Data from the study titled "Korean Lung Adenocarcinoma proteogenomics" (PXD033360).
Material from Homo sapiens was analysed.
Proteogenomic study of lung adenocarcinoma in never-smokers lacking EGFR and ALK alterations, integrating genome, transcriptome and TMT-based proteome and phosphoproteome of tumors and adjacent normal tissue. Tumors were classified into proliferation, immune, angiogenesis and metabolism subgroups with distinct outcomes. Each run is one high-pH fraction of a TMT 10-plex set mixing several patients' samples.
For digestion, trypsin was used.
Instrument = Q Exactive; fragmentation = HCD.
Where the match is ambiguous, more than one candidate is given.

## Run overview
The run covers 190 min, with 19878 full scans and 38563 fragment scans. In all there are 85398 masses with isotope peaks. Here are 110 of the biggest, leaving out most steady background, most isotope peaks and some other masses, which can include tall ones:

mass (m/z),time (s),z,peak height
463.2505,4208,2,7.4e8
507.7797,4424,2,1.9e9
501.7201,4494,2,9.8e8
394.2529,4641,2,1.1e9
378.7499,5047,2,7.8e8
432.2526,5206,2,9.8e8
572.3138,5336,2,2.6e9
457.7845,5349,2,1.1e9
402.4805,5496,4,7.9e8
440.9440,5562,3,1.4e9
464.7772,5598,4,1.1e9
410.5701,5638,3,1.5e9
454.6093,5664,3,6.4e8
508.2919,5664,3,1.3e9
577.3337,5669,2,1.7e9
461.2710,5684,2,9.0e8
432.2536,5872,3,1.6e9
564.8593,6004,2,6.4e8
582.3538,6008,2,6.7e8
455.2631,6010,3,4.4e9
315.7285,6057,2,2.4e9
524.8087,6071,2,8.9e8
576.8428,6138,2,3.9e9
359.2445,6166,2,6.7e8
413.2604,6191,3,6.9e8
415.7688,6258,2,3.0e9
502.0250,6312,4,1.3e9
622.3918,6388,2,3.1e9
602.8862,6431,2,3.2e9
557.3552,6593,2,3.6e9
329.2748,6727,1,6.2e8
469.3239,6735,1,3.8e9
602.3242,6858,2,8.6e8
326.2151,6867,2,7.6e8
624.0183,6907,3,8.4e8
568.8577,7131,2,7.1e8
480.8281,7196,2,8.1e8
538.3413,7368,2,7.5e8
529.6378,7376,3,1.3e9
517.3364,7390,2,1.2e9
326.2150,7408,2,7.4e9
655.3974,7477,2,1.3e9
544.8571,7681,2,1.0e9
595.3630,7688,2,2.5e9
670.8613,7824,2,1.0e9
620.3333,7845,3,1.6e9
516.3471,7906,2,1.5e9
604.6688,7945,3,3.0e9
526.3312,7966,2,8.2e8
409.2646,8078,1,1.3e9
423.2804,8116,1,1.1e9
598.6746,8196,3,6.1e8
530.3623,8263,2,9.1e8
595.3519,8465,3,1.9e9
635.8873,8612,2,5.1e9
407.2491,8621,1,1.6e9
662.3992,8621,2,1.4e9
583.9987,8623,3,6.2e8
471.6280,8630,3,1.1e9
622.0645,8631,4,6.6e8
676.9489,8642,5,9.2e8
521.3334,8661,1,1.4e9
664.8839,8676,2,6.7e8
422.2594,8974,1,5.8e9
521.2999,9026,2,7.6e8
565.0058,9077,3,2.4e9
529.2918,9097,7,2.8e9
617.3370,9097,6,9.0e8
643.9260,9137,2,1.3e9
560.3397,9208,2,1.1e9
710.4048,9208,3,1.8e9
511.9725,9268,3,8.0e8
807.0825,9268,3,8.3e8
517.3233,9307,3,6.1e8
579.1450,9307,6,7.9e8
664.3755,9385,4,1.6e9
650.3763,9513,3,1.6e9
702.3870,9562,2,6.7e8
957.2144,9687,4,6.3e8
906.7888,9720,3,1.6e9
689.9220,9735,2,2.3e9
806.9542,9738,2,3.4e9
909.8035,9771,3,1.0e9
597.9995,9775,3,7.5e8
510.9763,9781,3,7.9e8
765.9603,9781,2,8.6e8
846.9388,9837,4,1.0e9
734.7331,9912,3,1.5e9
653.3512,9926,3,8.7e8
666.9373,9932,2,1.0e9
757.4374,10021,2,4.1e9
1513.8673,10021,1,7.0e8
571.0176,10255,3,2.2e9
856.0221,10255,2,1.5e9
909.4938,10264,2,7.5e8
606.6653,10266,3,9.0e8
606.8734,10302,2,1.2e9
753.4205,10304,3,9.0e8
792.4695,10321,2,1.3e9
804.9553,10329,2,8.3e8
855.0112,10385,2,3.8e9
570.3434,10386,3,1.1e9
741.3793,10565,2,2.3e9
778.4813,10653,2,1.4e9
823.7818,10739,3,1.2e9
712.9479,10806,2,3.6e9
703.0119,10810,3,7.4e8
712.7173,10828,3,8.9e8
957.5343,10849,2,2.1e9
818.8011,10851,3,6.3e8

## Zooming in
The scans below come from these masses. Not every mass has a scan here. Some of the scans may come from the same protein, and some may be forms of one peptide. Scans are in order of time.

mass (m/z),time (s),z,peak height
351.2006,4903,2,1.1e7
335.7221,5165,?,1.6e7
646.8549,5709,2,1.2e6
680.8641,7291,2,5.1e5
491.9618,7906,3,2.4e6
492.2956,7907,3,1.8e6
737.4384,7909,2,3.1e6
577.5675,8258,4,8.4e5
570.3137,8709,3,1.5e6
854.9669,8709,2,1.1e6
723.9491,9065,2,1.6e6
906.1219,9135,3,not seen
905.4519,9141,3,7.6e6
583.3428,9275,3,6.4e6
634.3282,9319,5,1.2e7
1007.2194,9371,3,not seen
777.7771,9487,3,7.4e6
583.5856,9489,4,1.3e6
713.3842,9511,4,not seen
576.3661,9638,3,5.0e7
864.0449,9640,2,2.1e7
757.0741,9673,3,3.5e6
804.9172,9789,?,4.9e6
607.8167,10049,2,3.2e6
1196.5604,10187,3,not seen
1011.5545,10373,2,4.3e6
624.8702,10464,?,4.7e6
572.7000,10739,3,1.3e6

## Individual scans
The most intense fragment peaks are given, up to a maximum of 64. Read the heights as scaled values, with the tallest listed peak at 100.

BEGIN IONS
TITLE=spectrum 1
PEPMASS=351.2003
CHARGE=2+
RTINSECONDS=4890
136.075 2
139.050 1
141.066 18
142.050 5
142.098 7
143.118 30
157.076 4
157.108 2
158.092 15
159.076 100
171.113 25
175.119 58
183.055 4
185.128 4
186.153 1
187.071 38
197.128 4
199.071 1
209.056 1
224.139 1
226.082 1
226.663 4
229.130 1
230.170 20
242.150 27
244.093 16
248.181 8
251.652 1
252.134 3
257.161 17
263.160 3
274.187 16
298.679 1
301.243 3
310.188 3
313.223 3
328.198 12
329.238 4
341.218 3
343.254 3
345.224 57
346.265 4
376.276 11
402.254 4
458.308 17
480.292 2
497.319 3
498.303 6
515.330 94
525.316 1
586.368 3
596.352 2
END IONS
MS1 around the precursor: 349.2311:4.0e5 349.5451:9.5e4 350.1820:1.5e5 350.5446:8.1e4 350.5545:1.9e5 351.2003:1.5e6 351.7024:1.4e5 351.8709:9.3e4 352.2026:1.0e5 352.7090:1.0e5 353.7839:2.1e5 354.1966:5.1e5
Best hit: [Acetyl]-SGGLGLR - tentative
From: Isoform 4 of Rap guanine nucleotide exchange factor 1 (RAPGEF1, Q13905-4), if the peptide is right
Peak assignments: 143.118 [GL-CO internal] | 157.108 [y_1-H2O] | 158.092 [y_1-NH3] | 159.076 [a_2] | 171.113 [GL internal] | 175.119 [y_1] | 187.071 [b_2] | 226.082 [b_3-H2O] | 244.093 [b_3] | 328.198 [y_3-NH3] | 341.218 [GLGL internal] | 345.224 [y_3] | 458.308 [y_4] | 498.303 [y_5-NH3] | 515.330 [y_5]

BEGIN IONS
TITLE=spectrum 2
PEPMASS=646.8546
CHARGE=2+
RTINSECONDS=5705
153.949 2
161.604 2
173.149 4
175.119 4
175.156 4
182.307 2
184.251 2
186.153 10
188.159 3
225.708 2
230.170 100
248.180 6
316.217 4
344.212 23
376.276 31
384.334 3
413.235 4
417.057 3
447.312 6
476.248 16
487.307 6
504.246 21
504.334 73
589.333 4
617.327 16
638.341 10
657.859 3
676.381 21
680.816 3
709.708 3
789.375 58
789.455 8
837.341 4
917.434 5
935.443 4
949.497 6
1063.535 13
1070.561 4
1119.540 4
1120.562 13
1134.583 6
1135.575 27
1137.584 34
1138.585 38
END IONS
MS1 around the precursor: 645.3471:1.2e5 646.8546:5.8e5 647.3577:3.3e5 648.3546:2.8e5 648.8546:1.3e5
Best hit: [TMT6plex]-NC[Carbamidomethyl]LGDQK[TMT6plex] - confident
From: SWI/SNF-related matrix-associated actin-dependent regulator of chromatin subfamily A member 5 (SMARCA5, O60264) (or a close relative)
Peak assignments: 230.170 [cleaved tag] | 316.217 [a_1] | 344.212 [b_1] | 376.276 [y_1] | 476.248 [a_2] | 487.307 [y_2-NH3] | 504.246 [b_2] | 504.334 [y_2] | 589.333 [a_3] | 617.327 [b_3] | 638.341 [prec-NH3²⁺] | 676.381 [y_4] | 789.375 [b_5] | 917.434 [b_6] | 949.497 [y_6]

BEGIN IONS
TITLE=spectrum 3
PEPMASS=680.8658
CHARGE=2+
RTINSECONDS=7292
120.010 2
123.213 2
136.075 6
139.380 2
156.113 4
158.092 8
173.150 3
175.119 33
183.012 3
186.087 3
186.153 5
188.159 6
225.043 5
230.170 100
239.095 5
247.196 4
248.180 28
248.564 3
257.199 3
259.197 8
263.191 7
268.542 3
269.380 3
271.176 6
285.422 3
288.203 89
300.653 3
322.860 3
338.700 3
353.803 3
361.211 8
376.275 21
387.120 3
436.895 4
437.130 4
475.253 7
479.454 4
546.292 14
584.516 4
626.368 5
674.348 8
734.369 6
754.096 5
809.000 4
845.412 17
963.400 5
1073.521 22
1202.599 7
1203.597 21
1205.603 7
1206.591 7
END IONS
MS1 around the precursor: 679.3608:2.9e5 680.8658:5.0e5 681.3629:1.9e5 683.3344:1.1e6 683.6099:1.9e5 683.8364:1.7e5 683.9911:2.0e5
Best hit: [TMT6plex]-MNAQGNLDLR - fairly confident
From: Supervillin (SVIL, O95425)
Peak assignments: 158.092 [y_1-NH3] | 175.119 [y_1] | 230.170 [cleaved tag] | 271.176 [y_2-NH3] | 288.203 [y_2] | 361.211 [b_1] | 475.253 [b_2] | 546.292 [b_3] | 674.348 [b_4] | 845.412 [b_6] | 1073.521 [b_8]

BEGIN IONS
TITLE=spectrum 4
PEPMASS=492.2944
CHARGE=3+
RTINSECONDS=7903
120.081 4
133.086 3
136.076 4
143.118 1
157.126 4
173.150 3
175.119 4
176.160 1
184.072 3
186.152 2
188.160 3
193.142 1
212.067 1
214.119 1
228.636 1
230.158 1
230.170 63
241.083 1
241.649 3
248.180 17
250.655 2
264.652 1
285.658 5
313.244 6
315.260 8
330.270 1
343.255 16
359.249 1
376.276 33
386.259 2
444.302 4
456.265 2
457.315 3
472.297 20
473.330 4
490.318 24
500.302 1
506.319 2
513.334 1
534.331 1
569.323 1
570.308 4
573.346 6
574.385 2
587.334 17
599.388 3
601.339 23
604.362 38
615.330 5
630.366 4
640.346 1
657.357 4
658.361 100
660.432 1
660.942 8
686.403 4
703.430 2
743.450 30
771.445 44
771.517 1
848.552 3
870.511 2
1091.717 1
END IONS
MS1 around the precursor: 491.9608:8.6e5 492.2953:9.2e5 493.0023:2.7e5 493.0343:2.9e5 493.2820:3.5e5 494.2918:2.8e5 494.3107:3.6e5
Best hit: [TMT6plex]-LEEGLVNNK[TMT6plex] selected as M+1 - confident
From: WD repeat-containing protein 36 (WDR36, Q8NI36)
Peak assignments: 214.119 [VN internal] | 230.170 [cleaved tag] | 315.260 [a_1] | 343.255 [b_1] | 359.249 [y_1-NH3] | 376.276 [y_1] | 444.302 [a_2] | 472.297 [b_2] | 490.318 [y_2] | 573.346 [a_3] | 587.334 [y_3-NH3] | 601.339 [b_3] | 604.362 [y_3] | 630.366 [a_4] | 640.346 [b_4-H2O] | 658.361 [b_4] | 686.403 [y_4-NH3] | 703.430 [y_4] | 743.450 [a_5] | 771.445 [b_5] | 870.511 [b_6]

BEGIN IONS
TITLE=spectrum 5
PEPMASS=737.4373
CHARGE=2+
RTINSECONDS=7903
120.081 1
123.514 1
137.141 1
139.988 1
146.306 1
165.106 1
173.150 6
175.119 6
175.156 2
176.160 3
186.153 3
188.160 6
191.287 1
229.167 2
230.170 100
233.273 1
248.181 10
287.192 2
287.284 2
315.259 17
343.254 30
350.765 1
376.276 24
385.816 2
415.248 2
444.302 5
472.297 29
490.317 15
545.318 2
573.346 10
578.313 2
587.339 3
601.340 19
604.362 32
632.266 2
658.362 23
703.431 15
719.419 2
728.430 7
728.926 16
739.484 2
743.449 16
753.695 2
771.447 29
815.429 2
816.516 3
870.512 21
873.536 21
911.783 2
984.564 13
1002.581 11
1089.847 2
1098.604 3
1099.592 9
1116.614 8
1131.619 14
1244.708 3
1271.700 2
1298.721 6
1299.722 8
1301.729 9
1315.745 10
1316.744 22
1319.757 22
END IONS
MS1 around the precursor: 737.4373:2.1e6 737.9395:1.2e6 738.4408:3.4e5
Best hit: [TMT6plex]-LEEGLVNNK[TMT6plex] - confident
From: WD repeat-containing protein 36 (WDR36, Q8NI36)
Peak assignments: 230.170 [cleaved tag] | 315.259 [a_1] | 343.254 [b_1] | 376.276 [y_1] | 444.302 [a_2] | 472.297 [b_2] | 490.317 [y_2] | 573.346 [a_3] | 587.339 [y_3-NH3] | 601.340 [b_3] | 604.362 [y_3] | 658.362 [b_4] | 703.431 [y_4] | 728.430 [prec-H2O²⁺] | 728.926 [prec-NH3²⁺] | 743.449 [a_5] | 771.447 [b_5] | 816.516 [y_5] | 870.512 [b_6] | 873.536 [y_6] | 984.564 [b_7] | 1002.581 [y_7] | 1098.604 [b_8] | 1131.619 [y_8]

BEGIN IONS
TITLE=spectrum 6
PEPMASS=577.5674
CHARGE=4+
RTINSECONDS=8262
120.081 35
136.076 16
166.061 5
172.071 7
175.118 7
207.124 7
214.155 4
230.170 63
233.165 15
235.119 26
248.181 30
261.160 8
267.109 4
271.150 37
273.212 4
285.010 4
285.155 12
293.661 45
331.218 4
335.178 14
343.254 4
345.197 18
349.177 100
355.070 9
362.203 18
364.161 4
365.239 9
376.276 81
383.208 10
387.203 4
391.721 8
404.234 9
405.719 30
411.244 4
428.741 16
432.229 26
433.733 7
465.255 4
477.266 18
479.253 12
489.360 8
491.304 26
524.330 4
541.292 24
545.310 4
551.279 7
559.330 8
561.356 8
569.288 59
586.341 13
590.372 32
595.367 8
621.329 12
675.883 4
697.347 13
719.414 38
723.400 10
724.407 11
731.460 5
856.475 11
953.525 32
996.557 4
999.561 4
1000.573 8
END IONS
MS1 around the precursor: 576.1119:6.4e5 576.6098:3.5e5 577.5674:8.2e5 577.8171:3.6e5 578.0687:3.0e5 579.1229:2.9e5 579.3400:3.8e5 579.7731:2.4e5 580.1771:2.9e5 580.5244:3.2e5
Best hit: [TMT6plex]-DSHQLFIGNLPHEVDK[TMT6plex] - confident
From: Ras GTPase-activating protein-binding protein 1 (G3BP1, Q13283)
Peak assignments: 120.081 [immonium F] | 172.071 [GN internal] | 207.124 [PH-CO internal] | 230.170 [cleaved tag] | 233.165 [LF-CO internal] | 235.119 [PH internal] | 261.160 [LF internal] | 267.109 [HE internal] | 285.155 [IGN internal] | 345.197 [b_1] | 349.177 [b_4²⁺] | 364.161 [PHE internal] | 376.276 [y_1] | 404.234 [a_2] | 405.719 [b_5²⁺] | 428.741 [y_5²⁺] | 432.229 [b_2] | 477.266 [y_6²⁺] | 479.253 [b_6²⁺] | 491.304 [y_2] | 541.292 [a_3] | 551.279 [b_3-H2O] | 569.288 [b_3] | 590.372 [y_3] | 621.329 [b_9²⁺] | 675.883 [y_10²⁺] | 697.347 [b_4] | 719.414 [y_4] | 856.475 [y_5] | 953.525 [y_6]

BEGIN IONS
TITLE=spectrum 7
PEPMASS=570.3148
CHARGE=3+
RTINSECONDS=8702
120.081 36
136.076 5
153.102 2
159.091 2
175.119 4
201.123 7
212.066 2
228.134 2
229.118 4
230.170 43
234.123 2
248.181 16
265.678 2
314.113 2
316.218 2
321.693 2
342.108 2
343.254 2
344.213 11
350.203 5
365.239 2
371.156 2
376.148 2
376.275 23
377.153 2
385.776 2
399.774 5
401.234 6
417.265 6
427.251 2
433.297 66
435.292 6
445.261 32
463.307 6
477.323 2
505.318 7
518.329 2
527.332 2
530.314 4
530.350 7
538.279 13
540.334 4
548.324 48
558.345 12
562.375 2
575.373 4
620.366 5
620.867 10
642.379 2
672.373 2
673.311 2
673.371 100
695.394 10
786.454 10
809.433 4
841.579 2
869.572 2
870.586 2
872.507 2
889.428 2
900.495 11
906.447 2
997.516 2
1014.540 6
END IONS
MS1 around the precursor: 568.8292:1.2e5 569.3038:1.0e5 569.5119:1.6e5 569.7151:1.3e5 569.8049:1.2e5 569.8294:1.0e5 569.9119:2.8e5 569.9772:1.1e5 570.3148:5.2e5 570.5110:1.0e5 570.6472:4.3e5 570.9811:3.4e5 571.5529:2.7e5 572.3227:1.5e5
Best hit: [TMT6plex]-NTIDINNFDGK[TMT6plex] - confident
From: TATA-binding protein-associated factor 172 (BTAF1, O14981)
Peak assignments: 120.081 [immonium F] | 201.123 [ID-CO internal] | 228.134 [IN internal] | 229.118 [ID internal] | 230.170 [cleaved tag] | 316.218 [a_1] | 344.213 [b_1] | 376.275 [y_1] | 417.265 [a_2] | 427.251 [b_2-H2O] | 433.297 [y_2] | 445.261 [b_2] | 530.314 [y_3-H2O] | 530.350 [a_3] | 540.334 [b_3-H2O] | 548.324 [y_3] | 558.345 [b_3] | 673.371 [b_4] | 695.394 [y_4] | 786.454 [b_5] | 809.433 [y_5] | 872.507 [a_6] | 900.495 [b_6] | 906.447 [y_6-NH3] | 997.516 [b_7-NH3] | 1014.540 [b_7]

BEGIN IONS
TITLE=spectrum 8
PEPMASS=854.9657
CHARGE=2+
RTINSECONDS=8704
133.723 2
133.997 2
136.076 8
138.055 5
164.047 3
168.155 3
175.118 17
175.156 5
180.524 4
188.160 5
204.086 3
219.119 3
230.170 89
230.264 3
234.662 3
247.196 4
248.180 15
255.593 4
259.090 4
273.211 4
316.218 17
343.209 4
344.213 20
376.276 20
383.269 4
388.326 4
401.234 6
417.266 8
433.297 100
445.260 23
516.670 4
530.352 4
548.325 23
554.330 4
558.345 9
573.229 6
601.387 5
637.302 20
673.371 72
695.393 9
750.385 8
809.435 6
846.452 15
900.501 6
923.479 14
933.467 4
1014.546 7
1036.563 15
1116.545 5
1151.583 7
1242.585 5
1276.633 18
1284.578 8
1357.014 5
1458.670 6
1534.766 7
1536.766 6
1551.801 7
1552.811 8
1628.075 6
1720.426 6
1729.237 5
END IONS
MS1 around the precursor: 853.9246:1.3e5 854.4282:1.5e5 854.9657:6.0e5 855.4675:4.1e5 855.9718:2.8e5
Same neutral mass as scan 7, in a different charge state and at about the same time. The peaks in common include scan 7's b_4, b_6, b_7, y_1, y_2, y_3, y_4 and y_5.
Best hit: [TMT6plex]-NTIDINNFDGK[TMT6plex] - confident
From: TATA-binding protein-associated factor 172 (BTAF1, O14981)
Peak assignments: 230.170 [cleaved tag] | 316.218 [a_1] | 344.213 [b_1] | 376.276 [y_1] | 417.266 [a_2] | 433.297 [y_2] | 445.260 [b_2] | 530.352 [a_3] | 548.325 [y_3] | 558.345 [b_3] | 673.371 [b_4] | 695.393 [y_4] | 809.435 [y_5] | 846.452 [prec-NH3²⁺] | 900.501 [b_6] | 923.479 [y_6] | 1014.546 [b_7] | 1036.563 [y_7] | 1151.583 [y_8] | 1276.633 [b_9]

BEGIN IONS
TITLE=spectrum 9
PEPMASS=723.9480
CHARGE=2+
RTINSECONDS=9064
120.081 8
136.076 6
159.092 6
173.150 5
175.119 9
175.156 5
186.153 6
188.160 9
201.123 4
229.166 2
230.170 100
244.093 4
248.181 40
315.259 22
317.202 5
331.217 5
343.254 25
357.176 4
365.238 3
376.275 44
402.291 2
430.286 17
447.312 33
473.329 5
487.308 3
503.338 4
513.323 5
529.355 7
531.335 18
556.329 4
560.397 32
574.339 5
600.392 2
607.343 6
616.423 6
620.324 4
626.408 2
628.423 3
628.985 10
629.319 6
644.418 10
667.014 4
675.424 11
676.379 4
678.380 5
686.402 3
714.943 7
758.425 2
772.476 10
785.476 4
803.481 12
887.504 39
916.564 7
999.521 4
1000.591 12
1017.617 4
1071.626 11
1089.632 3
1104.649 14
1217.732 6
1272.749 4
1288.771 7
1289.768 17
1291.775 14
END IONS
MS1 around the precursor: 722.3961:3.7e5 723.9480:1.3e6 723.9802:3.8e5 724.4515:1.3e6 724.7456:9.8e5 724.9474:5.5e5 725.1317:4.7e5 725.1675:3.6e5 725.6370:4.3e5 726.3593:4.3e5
Best hit: [TMT6plex]-LSTLQDIAK[TMT6plex] - confident
From: Nesprin-3 (SYNE3, Q6ZMZ3)
Peak assignments: 230.170 [cleaved tag] | 244.093 [QD internal] | 315.259 [a_1] | 343.254 [b_1] | 357.176 [LQD internal] | 376.275 [y_1] | 402.291 [a_2] | 430.286 [b_2] | 447.312 [y_2] | 503.338 [a_3] | 513.323 [b_3-H2O] | 531.335 [b_3] | 560.397 [y_3] | 616.423 [a_4] | 626.408 [b_4-H2O] | 644.418 [b_4] | 675.424 [y_4] | 714.943 [prec-H2O²⁺] | 772.476 [b_5] | 785.476 [y_5-H2O] | 803.481 [y_5] | 887.504 [b_6] | 916.564 [y_6] | 1000.591 [b_7] | 1017.617 [y_7] | 1071.626 [b_8] | 1104.649 [y_8]

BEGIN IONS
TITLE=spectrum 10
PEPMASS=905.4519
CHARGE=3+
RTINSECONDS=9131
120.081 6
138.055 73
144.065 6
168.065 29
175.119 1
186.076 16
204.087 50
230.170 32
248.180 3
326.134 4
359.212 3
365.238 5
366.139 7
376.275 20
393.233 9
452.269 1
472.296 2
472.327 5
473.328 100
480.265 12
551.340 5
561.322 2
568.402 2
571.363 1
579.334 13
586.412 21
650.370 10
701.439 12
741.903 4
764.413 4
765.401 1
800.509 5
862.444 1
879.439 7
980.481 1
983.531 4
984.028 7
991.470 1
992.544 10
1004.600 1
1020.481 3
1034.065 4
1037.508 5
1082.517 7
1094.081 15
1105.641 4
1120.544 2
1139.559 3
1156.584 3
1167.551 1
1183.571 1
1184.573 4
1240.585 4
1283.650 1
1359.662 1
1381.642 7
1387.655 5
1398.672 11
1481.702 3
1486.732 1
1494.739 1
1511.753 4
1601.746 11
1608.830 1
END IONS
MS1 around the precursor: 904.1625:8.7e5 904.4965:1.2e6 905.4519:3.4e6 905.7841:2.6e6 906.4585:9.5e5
Best hit: [TMT6plex]-YSVAN[Glycan:HexNAc2Hex2]DTGFVDIPK[TMT6plex] - fairly confident
From: Procathepsin L (CTSL, P07711)
Peak assignments: 120.081 [immonium F] | 138.055 [oxonium HexNAc fragment] | 144.065 [oxonium HexNAc fragment] | 168.065 [oxonium HexNAc-2H2O] | 186.076 [oxonium HexNAc-H2O] | 204.087 [oxonium HexNAc] | 230.170 [cleaved tag] | 365.238 [a_1] | 366.139 [oxonium HexHexNAc] | 376.275 [y_1] | 393.233 [b_1] | 452.269 [a_2] | 473.328 [y_2] | 480.265 [b_2] | 551.340 [a_3] | 561.322 [b_3-H2O] | 568.402 [y_3-H2O] | 579.334 [b_3] | 586.412 [y_3] | 650.370 [b_4] | 701.439 [y_4] | 764.413 [b_5] | 800.509 [y_5] | 879.439 [b_6] | 980.481 [b_7] | 992.544 [Y0²⁺] | 1004.600 [y_7] | 1020.481 [b_8-NH3] | 1037.508 [b_8] | 1094.081 [Y1²⁺] | 1105.641 [y_8] | 1156.584 [a_9] | 1167.551 [b_9-NH3] | 1184.573 [b_9] | 1283.650 [b_10] | 1381.642 [b_11-NH3] | 1398.672 [b_11] | 1494.739 [b_12-NH3] | 1511.753 [b_12]

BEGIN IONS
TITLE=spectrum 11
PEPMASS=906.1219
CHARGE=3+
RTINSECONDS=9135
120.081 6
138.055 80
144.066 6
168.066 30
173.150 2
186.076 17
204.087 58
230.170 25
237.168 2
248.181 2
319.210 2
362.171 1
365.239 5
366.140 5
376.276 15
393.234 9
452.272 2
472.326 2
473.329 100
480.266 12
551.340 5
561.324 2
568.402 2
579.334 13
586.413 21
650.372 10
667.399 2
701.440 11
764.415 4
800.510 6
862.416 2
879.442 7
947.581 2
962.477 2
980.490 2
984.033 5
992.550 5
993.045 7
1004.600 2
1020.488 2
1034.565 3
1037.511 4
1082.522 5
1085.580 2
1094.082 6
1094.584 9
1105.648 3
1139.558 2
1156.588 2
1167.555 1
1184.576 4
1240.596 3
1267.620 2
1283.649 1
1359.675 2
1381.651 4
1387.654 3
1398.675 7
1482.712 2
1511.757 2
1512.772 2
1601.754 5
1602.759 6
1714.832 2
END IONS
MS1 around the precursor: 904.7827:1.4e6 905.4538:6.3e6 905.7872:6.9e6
Best hit: [TMT6plex]-YSVAN[Glycan:HexNAc2Hex2]DTGFVDIPK[TMT6plex] selected as M+2 - fairly confident
From: Procathepsin L (CTSL, P07711)
Peak assignments: 120.081 [immonium F] | 138.055 [oxonium HexNAc fragment] | 144.066 [oxonium HexNAc fragment] | 168.066 [oxonium HexNAc-2H2O] | 186.076 [oxonium HexNAc-H2O] | 204.087 [oxonium HexNAc] | 230.170 [cleaved tag] | 237.168 [y_2²⁺] | 362.171 [FVD internal] | 365.239 [a_1] | 366.140 [oxonium HexHexNAc] | 376.276 [y_1] | 393.234 [b_1] | 452.272 [a_2] | 473.329 [y_2] | 480.266 [b_2] | 551.340 [a_3] | 561.324 [b_3-H2O] | 568.402 [y_3-H2O] | 579.334 [b_3] | 586.413 [y_3] | 650.372 [b_4] | 701.440 [y_4] | 764.415 [b_5] | 800.510 [y_5] | 862.416 [b_6-NH3] | 879.442 [b_6] | 947.581 [y_6] | 962.477 [b_7-H2O] | 980.490 [b_7] | 992.550 [Y0²⁺] | 993.045 [Y0²⁺ M+1] | 1004.600 [y_7] | 1020.488 [b_8-NH3] | 1037.511 [b_8] | 1094.082 [Y1²⁺] | 1094.584 [Y1²⁺ M+1] | 1105.648 [y_8] | 1156.588 [a_9] | 1167.555 [b_9-NH3] | 1184.576 [b_9] | 1283.649 [b_10] | 1381.651 [b_11-NH3] | 1398.675 [b_11] | 1511.757 [b_12] | 1512.772 [b_12 M+1]

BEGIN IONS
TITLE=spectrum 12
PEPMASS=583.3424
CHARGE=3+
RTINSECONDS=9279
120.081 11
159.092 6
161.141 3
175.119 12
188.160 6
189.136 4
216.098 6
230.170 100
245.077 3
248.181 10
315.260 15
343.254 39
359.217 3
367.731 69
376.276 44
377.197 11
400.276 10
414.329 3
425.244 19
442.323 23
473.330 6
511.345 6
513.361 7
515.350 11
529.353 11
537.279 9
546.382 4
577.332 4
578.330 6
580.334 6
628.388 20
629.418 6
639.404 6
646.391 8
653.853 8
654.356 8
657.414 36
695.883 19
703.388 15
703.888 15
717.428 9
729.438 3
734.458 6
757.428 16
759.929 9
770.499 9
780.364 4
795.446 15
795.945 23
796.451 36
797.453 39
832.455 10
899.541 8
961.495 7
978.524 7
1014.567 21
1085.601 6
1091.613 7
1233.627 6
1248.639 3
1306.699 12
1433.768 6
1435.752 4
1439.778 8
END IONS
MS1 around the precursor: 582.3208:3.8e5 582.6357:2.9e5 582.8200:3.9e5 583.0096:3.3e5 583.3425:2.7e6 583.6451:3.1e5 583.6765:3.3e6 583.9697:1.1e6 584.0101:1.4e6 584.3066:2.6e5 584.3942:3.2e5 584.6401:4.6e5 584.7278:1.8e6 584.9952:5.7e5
Best hit: [TMT6plex]-LVSQIEDAMRK[TMT6plex] - confident
From: Mediator of RNA polymerase II transcription subunit 15 (MED15, Q96RN5)
Peak assignments: 216.098 [SQ internal] | 230.170 [cleaved tag] | 245.077 [ED internal] | 315.260 [a_1] | 343.254 [b_1] | 359.217 [y_4-NH3²⁺] | 367.731 [y_4²⁺] | 376.276 [y_1] | 414.329 [a_2] | 425.244 [y_5²⁺] | 442.323 [b_2] | 511.345 [b_3-H2O] | 515.350 [y_2-NH3] | 529.353 [b_3] | 629.418 [a_4] | 639.404 [b_4-H2O] | 646.391 [y_3-NH3] | 653.853 [y_9²⁺] | 654.356 [y_9²⁺ M+1] | 657.414 [b_4] | 703.388 [y_10²⁺] | 703.888 [y_10²⁺ M+1] | 717.428 [y_4-NH3] | 734.458 [y_4] | 770.499 [b_5] | 832.455 [y_5-NH3] | 899.541 [b_6] | 961.495 [y_6-NH3] | 978.524 [y_6] | 1014.567 [b_7] | 1085.601 [b_8] | 1091.613 [y_7] | 1306.699 [y_9]

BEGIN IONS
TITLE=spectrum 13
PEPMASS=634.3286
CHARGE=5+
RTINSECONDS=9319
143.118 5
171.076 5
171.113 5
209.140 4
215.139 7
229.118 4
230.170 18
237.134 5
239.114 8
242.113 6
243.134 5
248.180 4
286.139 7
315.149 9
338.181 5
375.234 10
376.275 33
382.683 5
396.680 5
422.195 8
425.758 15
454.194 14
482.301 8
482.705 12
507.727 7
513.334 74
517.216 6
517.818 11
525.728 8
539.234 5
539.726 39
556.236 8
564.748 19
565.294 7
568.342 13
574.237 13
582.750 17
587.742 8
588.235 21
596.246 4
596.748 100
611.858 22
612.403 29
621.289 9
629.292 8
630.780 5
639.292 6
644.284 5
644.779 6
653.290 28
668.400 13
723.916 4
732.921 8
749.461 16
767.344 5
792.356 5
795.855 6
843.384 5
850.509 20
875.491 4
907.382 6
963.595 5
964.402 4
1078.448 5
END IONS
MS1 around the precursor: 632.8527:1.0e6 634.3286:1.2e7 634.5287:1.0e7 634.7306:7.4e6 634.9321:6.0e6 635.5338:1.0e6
Best hit: [TMT6plex]-M[Oxidation]HDYDGNNLLDGLELSTAITHVHK[TMT6plex] - confident
From: Multiple coagulation factor deficiency protein 2 (MCFD2, Q8NI22)
Peak assignments: 143.118 [GL-CO internal] | 171.113 [GL internal] | 209.140 [HV-CO internal] | 215.139 [IT internal] | 229.118 [LD internal] | 230.170 [cleaved tag] | 237.134 [HV internal] | 239.114 [TH internal] | 243.134 [LE internal] | 286.139 [LDG internal] | 315.149 [b_3²⁺] | 338.181 [THV internal] | 375.234 [y_4²⁺] | 376.275 [y_1] | 396.680 [b_4²⁺] | 425.758 [y_5²⁺] | 454.194 [b_5²⁺] | 482.301 [y_6²⁺] | 482.705 [b_6²⁺] | 513.334 [y_2] | 517.818 [y_7²⁺] | 539.726 [b_7²⁺] | 565.294 [b_3-CH4SO] | 568.342 [y_8²⁺] | 587.742 [b_8-H2O²⁺] | 588.235 [b_8-NH3²⁺] | 596.748 [b_8²⁺] | 611.858 [y_9²⁺] | 612.403 [y_3] | 629.292 [b_3] | 644.284 [b_9-H2O²⁺] | 644.779 [b_9-NH3²⁺] | 653.290 [b_9²⁺] | 668.400 [y_10²⁺] | 723.916 [y_11-H2O²⁺] | 732.921 [y_11²⁺] | 749.461 [y_4] | 767.344 [b_11²⁺] | 792.356 [b_4] | 795.855 [b_12²⁺] | 843.384 [b_5-CH4SO] | 850.509 [y_5] | 875.491 [y_14²⁺] | 907.382 [b_5] | 963.595 [y_6] | 964.402 [b_6] | 1078.448 [b_7]

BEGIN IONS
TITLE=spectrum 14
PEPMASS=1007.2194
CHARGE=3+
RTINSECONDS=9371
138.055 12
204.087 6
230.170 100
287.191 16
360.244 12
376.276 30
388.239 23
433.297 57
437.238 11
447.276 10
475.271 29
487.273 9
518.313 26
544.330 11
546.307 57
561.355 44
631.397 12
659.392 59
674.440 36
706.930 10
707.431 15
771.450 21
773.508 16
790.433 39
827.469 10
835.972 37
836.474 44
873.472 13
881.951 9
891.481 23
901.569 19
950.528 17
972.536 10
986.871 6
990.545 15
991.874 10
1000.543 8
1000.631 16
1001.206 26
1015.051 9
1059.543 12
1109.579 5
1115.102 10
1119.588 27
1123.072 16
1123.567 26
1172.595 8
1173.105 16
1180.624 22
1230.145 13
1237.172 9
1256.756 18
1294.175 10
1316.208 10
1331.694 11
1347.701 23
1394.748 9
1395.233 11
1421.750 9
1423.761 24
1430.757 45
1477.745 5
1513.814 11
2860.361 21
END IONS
Best hit: [TMT6plex]-GTSALMTVELDEERGAQVQVLQGK[TMT6plex] selected as M+2 - fairly confident; alternatively [TMT6plex]-GTSALMTVELDEERGAQ[Deamidated]VQVLQGK[TMT6plex] selected as M+1 - doubtful
A deamidated peptide is hard to tell from a heavier isotope of the unmodified one.
From: Supervillin (SVIL, O95425)
Peak assignments (first sequence): 230.170 [cleaved tag] | 287.191 [b_1] | 360.244 [a_2] | 376.276 [y_1] | 388.239 [b_2] | 433.297 [y_2] | 447.276 [a_3] | 475.271 [b_3] | 518.313 [a_4] | 544.330 [y_3-NH3] | 546.307 [b_4] | 561.355 [y_3] | 631.397 [a_5] | 659.392 [b_5] | 674.440 [y_4] | 706.930 [y_11²⁺] | 707.431 [y_11²⁺ M+1] | 771.450 [y_12²⁺] | 773.508 [y_5] | 790.433 [b_6] | 835.972 [y_13²⁺] | 836.474 [y_13²⁺ M+1] | 873.472 [b_7-H2O] | 891.481 [b_7] | 901.569 [y_6] | 972.536 [b_8-H2O] | 990.545 [b_8] | 1000.543 [prec-H2O³⁺] | 1000.631 [y_7] | 1119.588 [b_9] | 1123.072 [b_19²⁺] | 1123.567 [b_19²⁺ M+1] | 1172.595 [b_20²⁺] | 1173.105 [b_20²⁺ M+1] | 1256.756 [y_10] | 1347.701 [b_11]

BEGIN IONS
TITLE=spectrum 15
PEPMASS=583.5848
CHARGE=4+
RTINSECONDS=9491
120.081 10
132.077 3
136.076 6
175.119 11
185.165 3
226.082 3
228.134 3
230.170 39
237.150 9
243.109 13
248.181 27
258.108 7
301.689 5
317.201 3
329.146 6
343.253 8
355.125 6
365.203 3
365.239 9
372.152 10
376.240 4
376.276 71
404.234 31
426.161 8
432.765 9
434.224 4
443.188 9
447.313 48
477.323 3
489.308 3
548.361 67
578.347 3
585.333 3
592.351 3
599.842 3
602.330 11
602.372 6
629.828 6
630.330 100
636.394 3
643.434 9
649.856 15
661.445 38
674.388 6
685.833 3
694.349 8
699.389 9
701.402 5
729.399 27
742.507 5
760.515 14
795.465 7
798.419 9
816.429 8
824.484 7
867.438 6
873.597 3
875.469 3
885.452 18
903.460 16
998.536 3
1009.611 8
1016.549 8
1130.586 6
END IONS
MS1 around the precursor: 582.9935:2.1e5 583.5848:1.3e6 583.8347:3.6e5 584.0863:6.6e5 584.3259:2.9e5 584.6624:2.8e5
Best hit: [TMT6plex]-SSPEVSSINQEALVLTAK[TMT6plex] - confident
From: Chromatin accessibility complex protein 1 (CHRAC1, Q9NRG0)
Peak assignments: 228.134 [IN internal] | 230.170 [cleaved tag] | 243.109 [NQ internal] | 258.108 [QE internal] | 317.201 [b_1] | 329.146 [QEA internal] | 372.152 [NQE internal] | 376.240 [a_2] | 376.276 [y_1] | 404.234 [b_2] | 443.188 [NQEA internal] | 447.313 [y_2] | 548.361 [y_3] | 630.330 [b_4] | 643.434 [y_4-H2O] | 661.445 [y_4] | 701.402 [a_5] | 729.399 [b_5] | 742.507 [y_5-H2O] | 760.515 [y_5] | 798.419 [b_6-H2O] | 816.429 [b_6] | 873.597 [y_6] | 875.469 [a_7] | 885.452 [b_7-H2O] | 903.460 [b_7] | 998.536 [b_8-H2O] | 1016.549 [b_8] | 1130.586 [b_9]

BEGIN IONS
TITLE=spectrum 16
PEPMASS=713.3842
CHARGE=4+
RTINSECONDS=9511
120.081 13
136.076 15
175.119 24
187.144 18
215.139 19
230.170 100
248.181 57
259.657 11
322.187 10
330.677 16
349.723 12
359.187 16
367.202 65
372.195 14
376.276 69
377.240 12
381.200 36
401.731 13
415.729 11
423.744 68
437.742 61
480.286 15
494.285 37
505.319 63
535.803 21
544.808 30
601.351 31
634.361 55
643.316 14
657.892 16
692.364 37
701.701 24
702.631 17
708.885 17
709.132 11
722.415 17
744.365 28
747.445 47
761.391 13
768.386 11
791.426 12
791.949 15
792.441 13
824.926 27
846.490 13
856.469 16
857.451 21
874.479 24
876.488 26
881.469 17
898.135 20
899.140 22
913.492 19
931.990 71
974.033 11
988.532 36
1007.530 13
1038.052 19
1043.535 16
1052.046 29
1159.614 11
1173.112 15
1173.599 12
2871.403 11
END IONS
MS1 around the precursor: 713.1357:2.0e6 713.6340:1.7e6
Best hit: [TMT6plex]-RC[Carbamidomethyl]NTLITLIERENMELEEK[TMT6plex] selected as M+1 - confident
From: SWI/SNF-related matrix-associated actin-dependent regulator of chromatin subfamily A member 5 (SMARCA5, O60264)
Peak assignments: 187.144 [TL-CO internal] | 215.139 [TL internal] | 230.170 [cleaved tag] | 330.677 [b_3²⁺] | 372.195 [b_4-H2O²⁺] | 376.276 [y_1] | 381.200 [b_4²⁺] | 437.742 [b_5²⁺] | 494.285 [b_6²⁺] | 505.319 [y_2] | 535.803 [b_7-H2O²⁺] | 544.808 [b_7²⁺] | 601.351 [b_8²⁺] | 634.361 [y_3] | 643.316 [b_3-NH3] | 657.892 [b_9²⁺] | 701.701 [b_15³⁺] | 708.885 [prec-NH3⁴⁺] | 709.132 [prec-NH3⁴⁺ M+1] | 722.415 [b_10²⁺] | 744.365 [b_4-NH3] | 747.445 [y_4] | 761.391 [b_4] | 768.386 [y_10²⁺] | 791.949 [b_11-NH3²⁺] | 824.926 [y_11²⁺] | 856.469 [b_5-H2O] | 857.451 [b_5-NH3] | 874.479 [b_5] | 876.488 [y_5] | 881.469 [y_12²⁺] | 913.492 [b_13-NH3²⁺] | 931.990 [y_13²⁺] | 988.532 [y_14²⁺] | 1007.530 [y_6] | 1043.535 [b_15-NH3²⁺] | 1052.046 [b_15²⁺] | 1173.112 [b_17²⁺]

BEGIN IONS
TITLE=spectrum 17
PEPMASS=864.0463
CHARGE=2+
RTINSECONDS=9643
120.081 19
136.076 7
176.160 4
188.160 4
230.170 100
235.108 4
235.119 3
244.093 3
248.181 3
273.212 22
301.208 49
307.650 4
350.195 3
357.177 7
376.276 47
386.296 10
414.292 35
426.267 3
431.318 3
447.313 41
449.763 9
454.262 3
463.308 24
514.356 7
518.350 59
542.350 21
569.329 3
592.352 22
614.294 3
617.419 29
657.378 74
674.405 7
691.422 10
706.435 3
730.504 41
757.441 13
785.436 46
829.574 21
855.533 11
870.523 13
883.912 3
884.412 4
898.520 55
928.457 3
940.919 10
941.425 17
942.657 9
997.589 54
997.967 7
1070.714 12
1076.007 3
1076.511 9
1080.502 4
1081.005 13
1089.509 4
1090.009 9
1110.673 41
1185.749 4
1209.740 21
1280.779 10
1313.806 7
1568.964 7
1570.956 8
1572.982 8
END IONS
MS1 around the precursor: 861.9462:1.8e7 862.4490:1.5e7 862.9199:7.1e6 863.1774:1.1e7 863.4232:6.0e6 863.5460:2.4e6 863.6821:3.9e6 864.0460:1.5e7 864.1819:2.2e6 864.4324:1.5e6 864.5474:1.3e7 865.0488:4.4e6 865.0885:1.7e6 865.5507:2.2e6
Best hit: [TMT6plex]-ALQDQLVLVAAK[TMT6plex] - confident
From: Angiotensinogen (AGT, P01019)
Peak assignments: 230.170 [cleaved tag] | 244.093 [QD internal] | 273.212 [a_1] | 301.208 [b_1] | 357.177 [LQD internal] | 376.276 [y_1] | 386.296 [a_2] | 414.292 [b_2] | 447.313 [y_2] | 514.356 [a_3] | 518.350 [y_3] | 542.350 [b_3] | 617.419 [y_4] | 657.378 [b_4] | 730.504 [y_5] | 757.441 [a_5] | 785.436 [b_5] | 829.574 [y_6] | 855.533 [prec-NH3²⁺] | 870.523 [a_6] | 898.520 [b_6] | 942.657 [y_7] | 997.589 [b_7] | 1070.714 [y_8] | 1110.673 [b_8] | 1185.749 [y_9] | 1209.740 [b_9] | 1280.779 [b_10] | 1313.806 [y_10]

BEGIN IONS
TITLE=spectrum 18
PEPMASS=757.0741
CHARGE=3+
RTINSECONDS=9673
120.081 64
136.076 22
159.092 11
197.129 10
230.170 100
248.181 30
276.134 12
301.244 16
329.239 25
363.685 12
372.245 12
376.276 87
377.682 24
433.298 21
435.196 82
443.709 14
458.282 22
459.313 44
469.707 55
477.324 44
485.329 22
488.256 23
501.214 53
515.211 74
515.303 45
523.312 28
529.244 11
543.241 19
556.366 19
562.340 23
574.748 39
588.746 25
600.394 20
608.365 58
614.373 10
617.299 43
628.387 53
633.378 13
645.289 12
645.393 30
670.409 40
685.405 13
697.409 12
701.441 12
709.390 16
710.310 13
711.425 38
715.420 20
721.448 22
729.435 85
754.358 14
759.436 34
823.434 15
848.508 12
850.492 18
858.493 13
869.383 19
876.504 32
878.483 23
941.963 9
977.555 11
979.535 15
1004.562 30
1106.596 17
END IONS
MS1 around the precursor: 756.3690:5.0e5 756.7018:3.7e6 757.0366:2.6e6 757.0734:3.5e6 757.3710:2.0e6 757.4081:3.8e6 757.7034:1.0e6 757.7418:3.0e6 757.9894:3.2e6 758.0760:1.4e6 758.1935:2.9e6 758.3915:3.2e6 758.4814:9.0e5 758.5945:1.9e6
Best hit: [TMT6plex]-VEGLTFQQNSLNWM[Oxidation]K[TMT6plex] - confident
From: Angiotensinogen (AGT, P01019)
Peak assignments: 120.081 [immonium F] | 159.092 [immonium W] | 230.170 [cleaved tag] | 301.244 [a_1] | 329.239 [b_1] | 376.276 [y_1] | 458.282 [b_2] | 459.313 [y_2-CH4SO] | 515.303 [b_3] | 523.312 [y_2] | 600.394 [a_4] | 628.387 [b_4] | 645.393 [y_3-CH4SO] | 701.441 [a_5] | 709.390 [y_3] | 711.425 [b_5-H2O] | 729.435 [b_5] | 759.436 [y_4-CH4SO] | 823.434 [y_4] | 848.508 [a_6] | 858.493 [b_6-H2O] | 876.504 [b_6] | 1004.562 [b_7]

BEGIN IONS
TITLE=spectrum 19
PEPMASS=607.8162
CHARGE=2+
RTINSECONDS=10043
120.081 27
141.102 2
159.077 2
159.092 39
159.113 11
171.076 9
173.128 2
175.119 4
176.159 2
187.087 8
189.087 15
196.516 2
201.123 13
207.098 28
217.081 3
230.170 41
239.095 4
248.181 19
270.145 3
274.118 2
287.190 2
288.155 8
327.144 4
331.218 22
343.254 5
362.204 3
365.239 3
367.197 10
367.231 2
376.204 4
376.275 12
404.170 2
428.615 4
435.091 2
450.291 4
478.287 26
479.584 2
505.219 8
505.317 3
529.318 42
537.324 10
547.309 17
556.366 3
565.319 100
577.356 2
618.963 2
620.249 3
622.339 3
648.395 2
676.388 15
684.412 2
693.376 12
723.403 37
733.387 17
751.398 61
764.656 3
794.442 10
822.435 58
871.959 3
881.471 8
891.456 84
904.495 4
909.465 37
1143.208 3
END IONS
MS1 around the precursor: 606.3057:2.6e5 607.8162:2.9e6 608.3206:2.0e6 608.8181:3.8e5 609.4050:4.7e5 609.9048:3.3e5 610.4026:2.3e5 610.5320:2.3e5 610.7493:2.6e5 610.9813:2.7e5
Best hit: [TMT6plex]-TFSWASVTS - confident
From: Ras GTPase-activating protein-binding protein 1 (G3BP1, Q13283)
Peak assignments: 120.081 [immonium F] | 159.077 [AS internal] | 159.092 [immonium W] | 173.128 [VT-CO internal] | 189.087 [y_2-H2O] | 201.123 [VT internal] | 207.098 [y_2] | 230.170 [cleaved tag] | 274.118 [SW internal] | 288.155 [y_3-H2O] | 331.218 [b_1] | 450.291 [a_2] | 478.287 [b_2] | 537.324 [a_3] | 547.309 [b_3-H2O] | 565.319 [b_3] | 723.403 [a_4] | 733.387 [b_4-H2O] | 751.398 [b_4] | 794.442 [a_5] | 822.435 [b_5] | 881.471 [a_6] | 891.456 [b_6-H2O] | 909.465 [b_6]

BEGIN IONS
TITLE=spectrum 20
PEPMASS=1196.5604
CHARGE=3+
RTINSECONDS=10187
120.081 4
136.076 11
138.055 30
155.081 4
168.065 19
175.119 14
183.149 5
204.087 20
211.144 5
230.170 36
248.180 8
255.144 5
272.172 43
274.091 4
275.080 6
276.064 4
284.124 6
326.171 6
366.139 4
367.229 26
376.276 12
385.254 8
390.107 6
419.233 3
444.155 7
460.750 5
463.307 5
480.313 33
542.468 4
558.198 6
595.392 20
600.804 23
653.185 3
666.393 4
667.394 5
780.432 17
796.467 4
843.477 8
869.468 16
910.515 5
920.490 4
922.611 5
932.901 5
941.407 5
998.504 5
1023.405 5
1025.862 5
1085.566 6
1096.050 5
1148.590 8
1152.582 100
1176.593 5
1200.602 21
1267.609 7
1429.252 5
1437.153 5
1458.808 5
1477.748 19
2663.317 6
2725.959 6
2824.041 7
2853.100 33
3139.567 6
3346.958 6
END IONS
Best hit: [TMT6plex]-HLWNGTFDYENC[Carbamidomethyl]DINPLDPGEC[Carbamidomethyl]NPLIPR selected as M+2 - tentative; alternatively [TMT6plex]-HLWNGTFDYENC[Carbamidomethyl]DIN[Deamidated]PLDPGEC[Carbamidomethyl]NPLIPR selected as M+1 - doubtful
A deamidated peptide is hard to tell from a heavier isotope of the unmodified one.
From: Supervillin (SVIL, O95425)
Peak assignments (first sequence): 120.081 [immonium F] | 136.076 [immonium Y] | 155.081 [PG internal] | 175.119 [y_1] | 183.149 [PL-CO internal] | 211.144 [PL internal] | 230.170 [cleaved tag] | 255.144 [y_2-NH3] | 272.172 [y_2] | 275.080 [NC[Carbamidomethyl] internal] | 276.064 [C[Carbamidomethyl]D internal] | 284.124 [PGE internal] | 326.171 [PLD internal] | 367.229 [b_1] | 385.254 [y_3] | 390.107 [NC[Carbamidomethyl]D internal] | 419.233 [b_5²⁺] | 444.155 [PGEC[Carbamidomethyl] internal] | 460.750 [b_6-H2O²⁺] | 480.313 [b_2] | 558.198 [PGEC[Carbamidomethyl]N internal] | 595.392 [y_5] | 600.804 [b_8²⁺] | 666.393 [b_3] | 667.394 [b_3 M+1] | 780.432 [b_4] | 869.468 [y_7] | 920.490 [b_6-H2O] | 932.901 [b_13-NH3²⁺] | 941.407 [b_13²⁺] | 998.504 [y_8] | 1085.566 [b_7] | 1152.582 [y_10] | 1200.602 [b_8] | 1267.609 [y_11] | 1477.748 [y_13]

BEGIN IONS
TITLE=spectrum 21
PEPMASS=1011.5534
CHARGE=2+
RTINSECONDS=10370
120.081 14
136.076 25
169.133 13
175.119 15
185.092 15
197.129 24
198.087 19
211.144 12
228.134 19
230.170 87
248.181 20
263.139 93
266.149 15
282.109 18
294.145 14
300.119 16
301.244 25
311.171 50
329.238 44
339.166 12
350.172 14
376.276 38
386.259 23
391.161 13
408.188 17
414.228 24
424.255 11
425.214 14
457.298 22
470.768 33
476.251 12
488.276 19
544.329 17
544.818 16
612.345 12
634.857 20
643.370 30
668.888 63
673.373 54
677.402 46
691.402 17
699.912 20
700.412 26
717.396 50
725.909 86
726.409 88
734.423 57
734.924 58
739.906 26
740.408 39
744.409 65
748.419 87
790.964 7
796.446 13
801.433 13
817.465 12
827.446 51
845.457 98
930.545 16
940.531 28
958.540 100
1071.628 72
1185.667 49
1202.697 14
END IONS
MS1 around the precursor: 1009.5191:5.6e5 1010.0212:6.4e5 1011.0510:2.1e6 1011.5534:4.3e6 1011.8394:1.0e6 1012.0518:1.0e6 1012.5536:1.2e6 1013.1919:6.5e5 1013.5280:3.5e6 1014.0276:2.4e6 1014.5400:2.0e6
Best hit: [TMT6plex]-VGASEATLLNM[Oxidation]LNISPF - fairly confident
From: Putative ribosomal protein uL10-like (RPLP0P6, Q8NHW5) (or a close relative)
Peak assignments: 120.081 [immonium F] | 185.092 [SP internal] | 228.134 [LN internal] | 230.170 [cleaved tag] | 263.139 [y_2] | 301.244 [a_1] | 329.238 [b_1] | 350.172 [y_3] | 386.259 [b_2] | 457.298 [b_3] | 544.329 [b_4] | 673.373 [b_5] | 744.409 [b_6] | 817.465 [a_7] | 827.446 [b_7-H2O] | 845.457 [b_7] | 930.545 [a_8] | 940.531 [b_8-H2O] | 958.540 [b_8] | 1071.628 [b_9] | 1185.667 [b_10]

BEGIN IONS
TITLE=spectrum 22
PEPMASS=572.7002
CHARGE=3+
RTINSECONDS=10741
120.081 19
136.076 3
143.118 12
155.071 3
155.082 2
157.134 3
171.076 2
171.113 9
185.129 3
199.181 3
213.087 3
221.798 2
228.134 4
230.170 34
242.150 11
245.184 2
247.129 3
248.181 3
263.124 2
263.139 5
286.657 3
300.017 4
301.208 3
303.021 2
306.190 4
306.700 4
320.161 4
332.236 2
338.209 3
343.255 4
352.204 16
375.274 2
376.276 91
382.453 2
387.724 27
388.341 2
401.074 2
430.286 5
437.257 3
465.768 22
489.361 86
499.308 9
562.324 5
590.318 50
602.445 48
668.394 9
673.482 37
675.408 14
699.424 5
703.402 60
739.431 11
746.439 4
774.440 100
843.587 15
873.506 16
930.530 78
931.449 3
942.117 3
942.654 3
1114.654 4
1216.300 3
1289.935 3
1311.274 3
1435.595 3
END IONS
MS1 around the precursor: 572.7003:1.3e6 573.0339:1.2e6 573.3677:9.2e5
Best hit: [TMT6plex]-LSC[Carbamidomethyl]LAVGLALLK[TMT6plex] - confident
From: Nucleolar protein 14 (NOP14, P78316)
Peak assignments: 143.118 [AV-CO internal] | 157.134 [LA-CO internal] | 171.113 [AV internal] | 185.129 [LA internal] | 228.134 [AVG internal] | 230.170 [cleaved tag] | 242.150 [GLA internal] | 245.184 [y_2²⁺] | 343.255 [b_1] | 376.276 [y_1] | 430.286 [b_2] | 489.361 [y_2] | 562.324 [a_3] | 590.318 [b_3] | 602.445 [y_3] | 673.482 [y_4] | 675.408 [a_4] | 703.402 [b_4] | 746.439 [a_5] | 774.440 [b_5] | 843.587 [y_6] | 873.506 [b_6] | 930.530 [b_7] | 942.654 [y_7] | 1114.654 [b_9]

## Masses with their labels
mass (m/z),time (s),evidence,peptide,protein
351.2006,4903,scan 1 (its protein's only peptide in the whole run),[Acetyl]-SGGLGLR (only a guess),"RAPGEF1, if the peptide is right (rests on one peptide)"
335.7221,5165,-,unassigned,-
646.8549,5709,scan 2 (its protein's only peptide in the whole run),[TMT6plex]-NC[Carbamidomethyl]LGDQK[TMT6plex],SMARCA5 (or a close relative) (rests on one peptide)
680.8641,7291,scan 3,[TMT6plex]-MNAQGNLDLR,SVIL
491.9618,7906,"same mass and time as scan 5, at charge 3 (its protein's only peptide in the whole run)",[TMT6plex]-LEEGLVNNK[TMT6plex],WDR36 (rests on one peptide)
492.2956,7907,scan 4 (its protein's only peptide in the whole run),[TMT6plex]-LEEGLVNNK[TMT6plex] selected as M+1,WDR36 (rests on one peptide)
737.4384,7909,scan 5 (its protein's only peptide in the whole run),[TMT6plex]-LEEGLVNNK[TMT6plex],WDR36 (rests on one peptide)
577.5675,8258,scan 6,[TMT6plex]-DSHQLFIGNLPHEVDK[TMT6plex],G3BP1
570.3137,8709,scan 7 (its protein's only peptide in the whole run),[TMT6plex]-NTIDINNFDGK[TMT6plex],BTAF1 (rests on one peptide)
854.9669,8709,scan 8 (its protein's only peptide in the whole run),[TMT6plex]-NTIDINNFDGK[TMT6plex],BTAF1 (rests on one peptide)
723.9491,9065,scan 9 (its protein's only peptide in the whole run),[TMT6plex]-LSTLQDIAK[TMT6plex],SYNE3 (rests on one peptide)
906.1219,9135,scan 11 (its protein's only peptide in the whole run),[TMT6plex]-YSVAN[Glycan:HexNAc2Hex2]DTGFVDIPK[TMT6plex] selected as M+2,CTSL (rests on one peptide)
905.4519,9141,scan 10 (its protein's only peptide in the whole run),[TMT6plex]-YSVAN[Glycan:HexNAc2Hex2]DTGFVDIPK[TMT6plex],CTSL (rests on one peptide)
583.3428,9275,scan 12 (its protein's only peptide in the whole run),[TMT6plex]-LVSQIEDAMRK[TMT6plex],MED15 (rests on one peptide)
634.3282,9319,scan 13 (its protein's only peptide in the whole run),[TMT6plex]-M[Oxidation]HDYDGNNLLDGLELSTAITHVHK[TMT6plex],MCFD2 (rests on one peptide)
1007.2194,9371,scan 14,[TMT6plex]-GTSALMTVELDEERGAQVQVLQGK[TMT6plex] selected as M+2,SVIL
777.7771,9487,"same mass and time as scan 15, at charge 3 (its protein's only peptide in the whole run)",[TMT6plex]-SSPEVSSINQEALVLTAK[TMT6plex],CHRAC1 (rests on one peptide)
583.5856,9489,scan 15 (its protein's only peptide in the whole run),[TMT6plex]-SSPEVSSINQEALVLTAK[TMT6plex],CHRAC1 (rests on one peptide)
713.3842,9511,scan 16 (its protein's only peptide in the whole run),[TMT6plex]-RC[Carbamidomethyl]NTLITLIERENMELEEK[TMT6plex] selected as M+1,SMARCA5 (rests on one peptide)
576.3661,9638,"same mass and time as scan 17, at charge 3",[TMT6plex]-ALQDQLVLVAAK[TMT6plex],AGT
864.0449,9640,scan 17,[TMT6plex]-ALQDQLVLVAAK[TMT6plex],AGT
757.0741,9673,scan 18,[TMT6plex]-VEGLTFQQNSLNWM[Oxidation]K[TMT6plex],AGT
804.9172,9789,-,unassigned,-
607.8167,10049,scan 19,[TMT6plex]-TFSWASVTS,G3BP1
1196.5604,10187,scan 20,[TMT6plex]-HLWNGTFDYENC[Carbamidomethyl]DINPLDPGEC[Carbamidomethyl]NPLIPR selected as M+2 (uncertain),SVIL
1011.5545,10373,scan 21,[TMT6plex]-VGASEATLLNM[Oxidation]LNISPF,RPLP0P6 (or a close relative)
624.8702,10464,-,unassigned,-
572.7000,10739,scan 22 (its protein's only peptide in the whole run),[TMT6plex]-LSC[Carbamidomethyl]LAVGLALLK[TMT6plex],NOP14 (rests on one peptide)

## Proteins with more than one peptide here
- Scans 2 and 16: 2 peptides of SWI/SNF-related matrix-associated actin-dependent regulator of chromatin subfamily A member 5 (SMARCA5, O60264). These scans cover residues 373-379 and 1000-1018 of its 1052 residues. 1 of the peptides could also come from a close relative.
- Scans 3, 14 and 20: 3 peptides of Supervillin (SVIL, O95425). These scans cover residues 1023-1032, 1625-1652 and 1827-1850 of its 2214 residues.
- Scans 6 and 19: 2 peptides of Ras GTPase-activating protein-binding protein 1 (G3BP1, Q13283). These scans cover residues 248-256 and 338-353 of its 466 residues.
- Scans 17 and 18: 2 peptides of Angiotensinogen (AGT, P01019). These scans cover residues 74-85 and 347-361 of its 476 residues.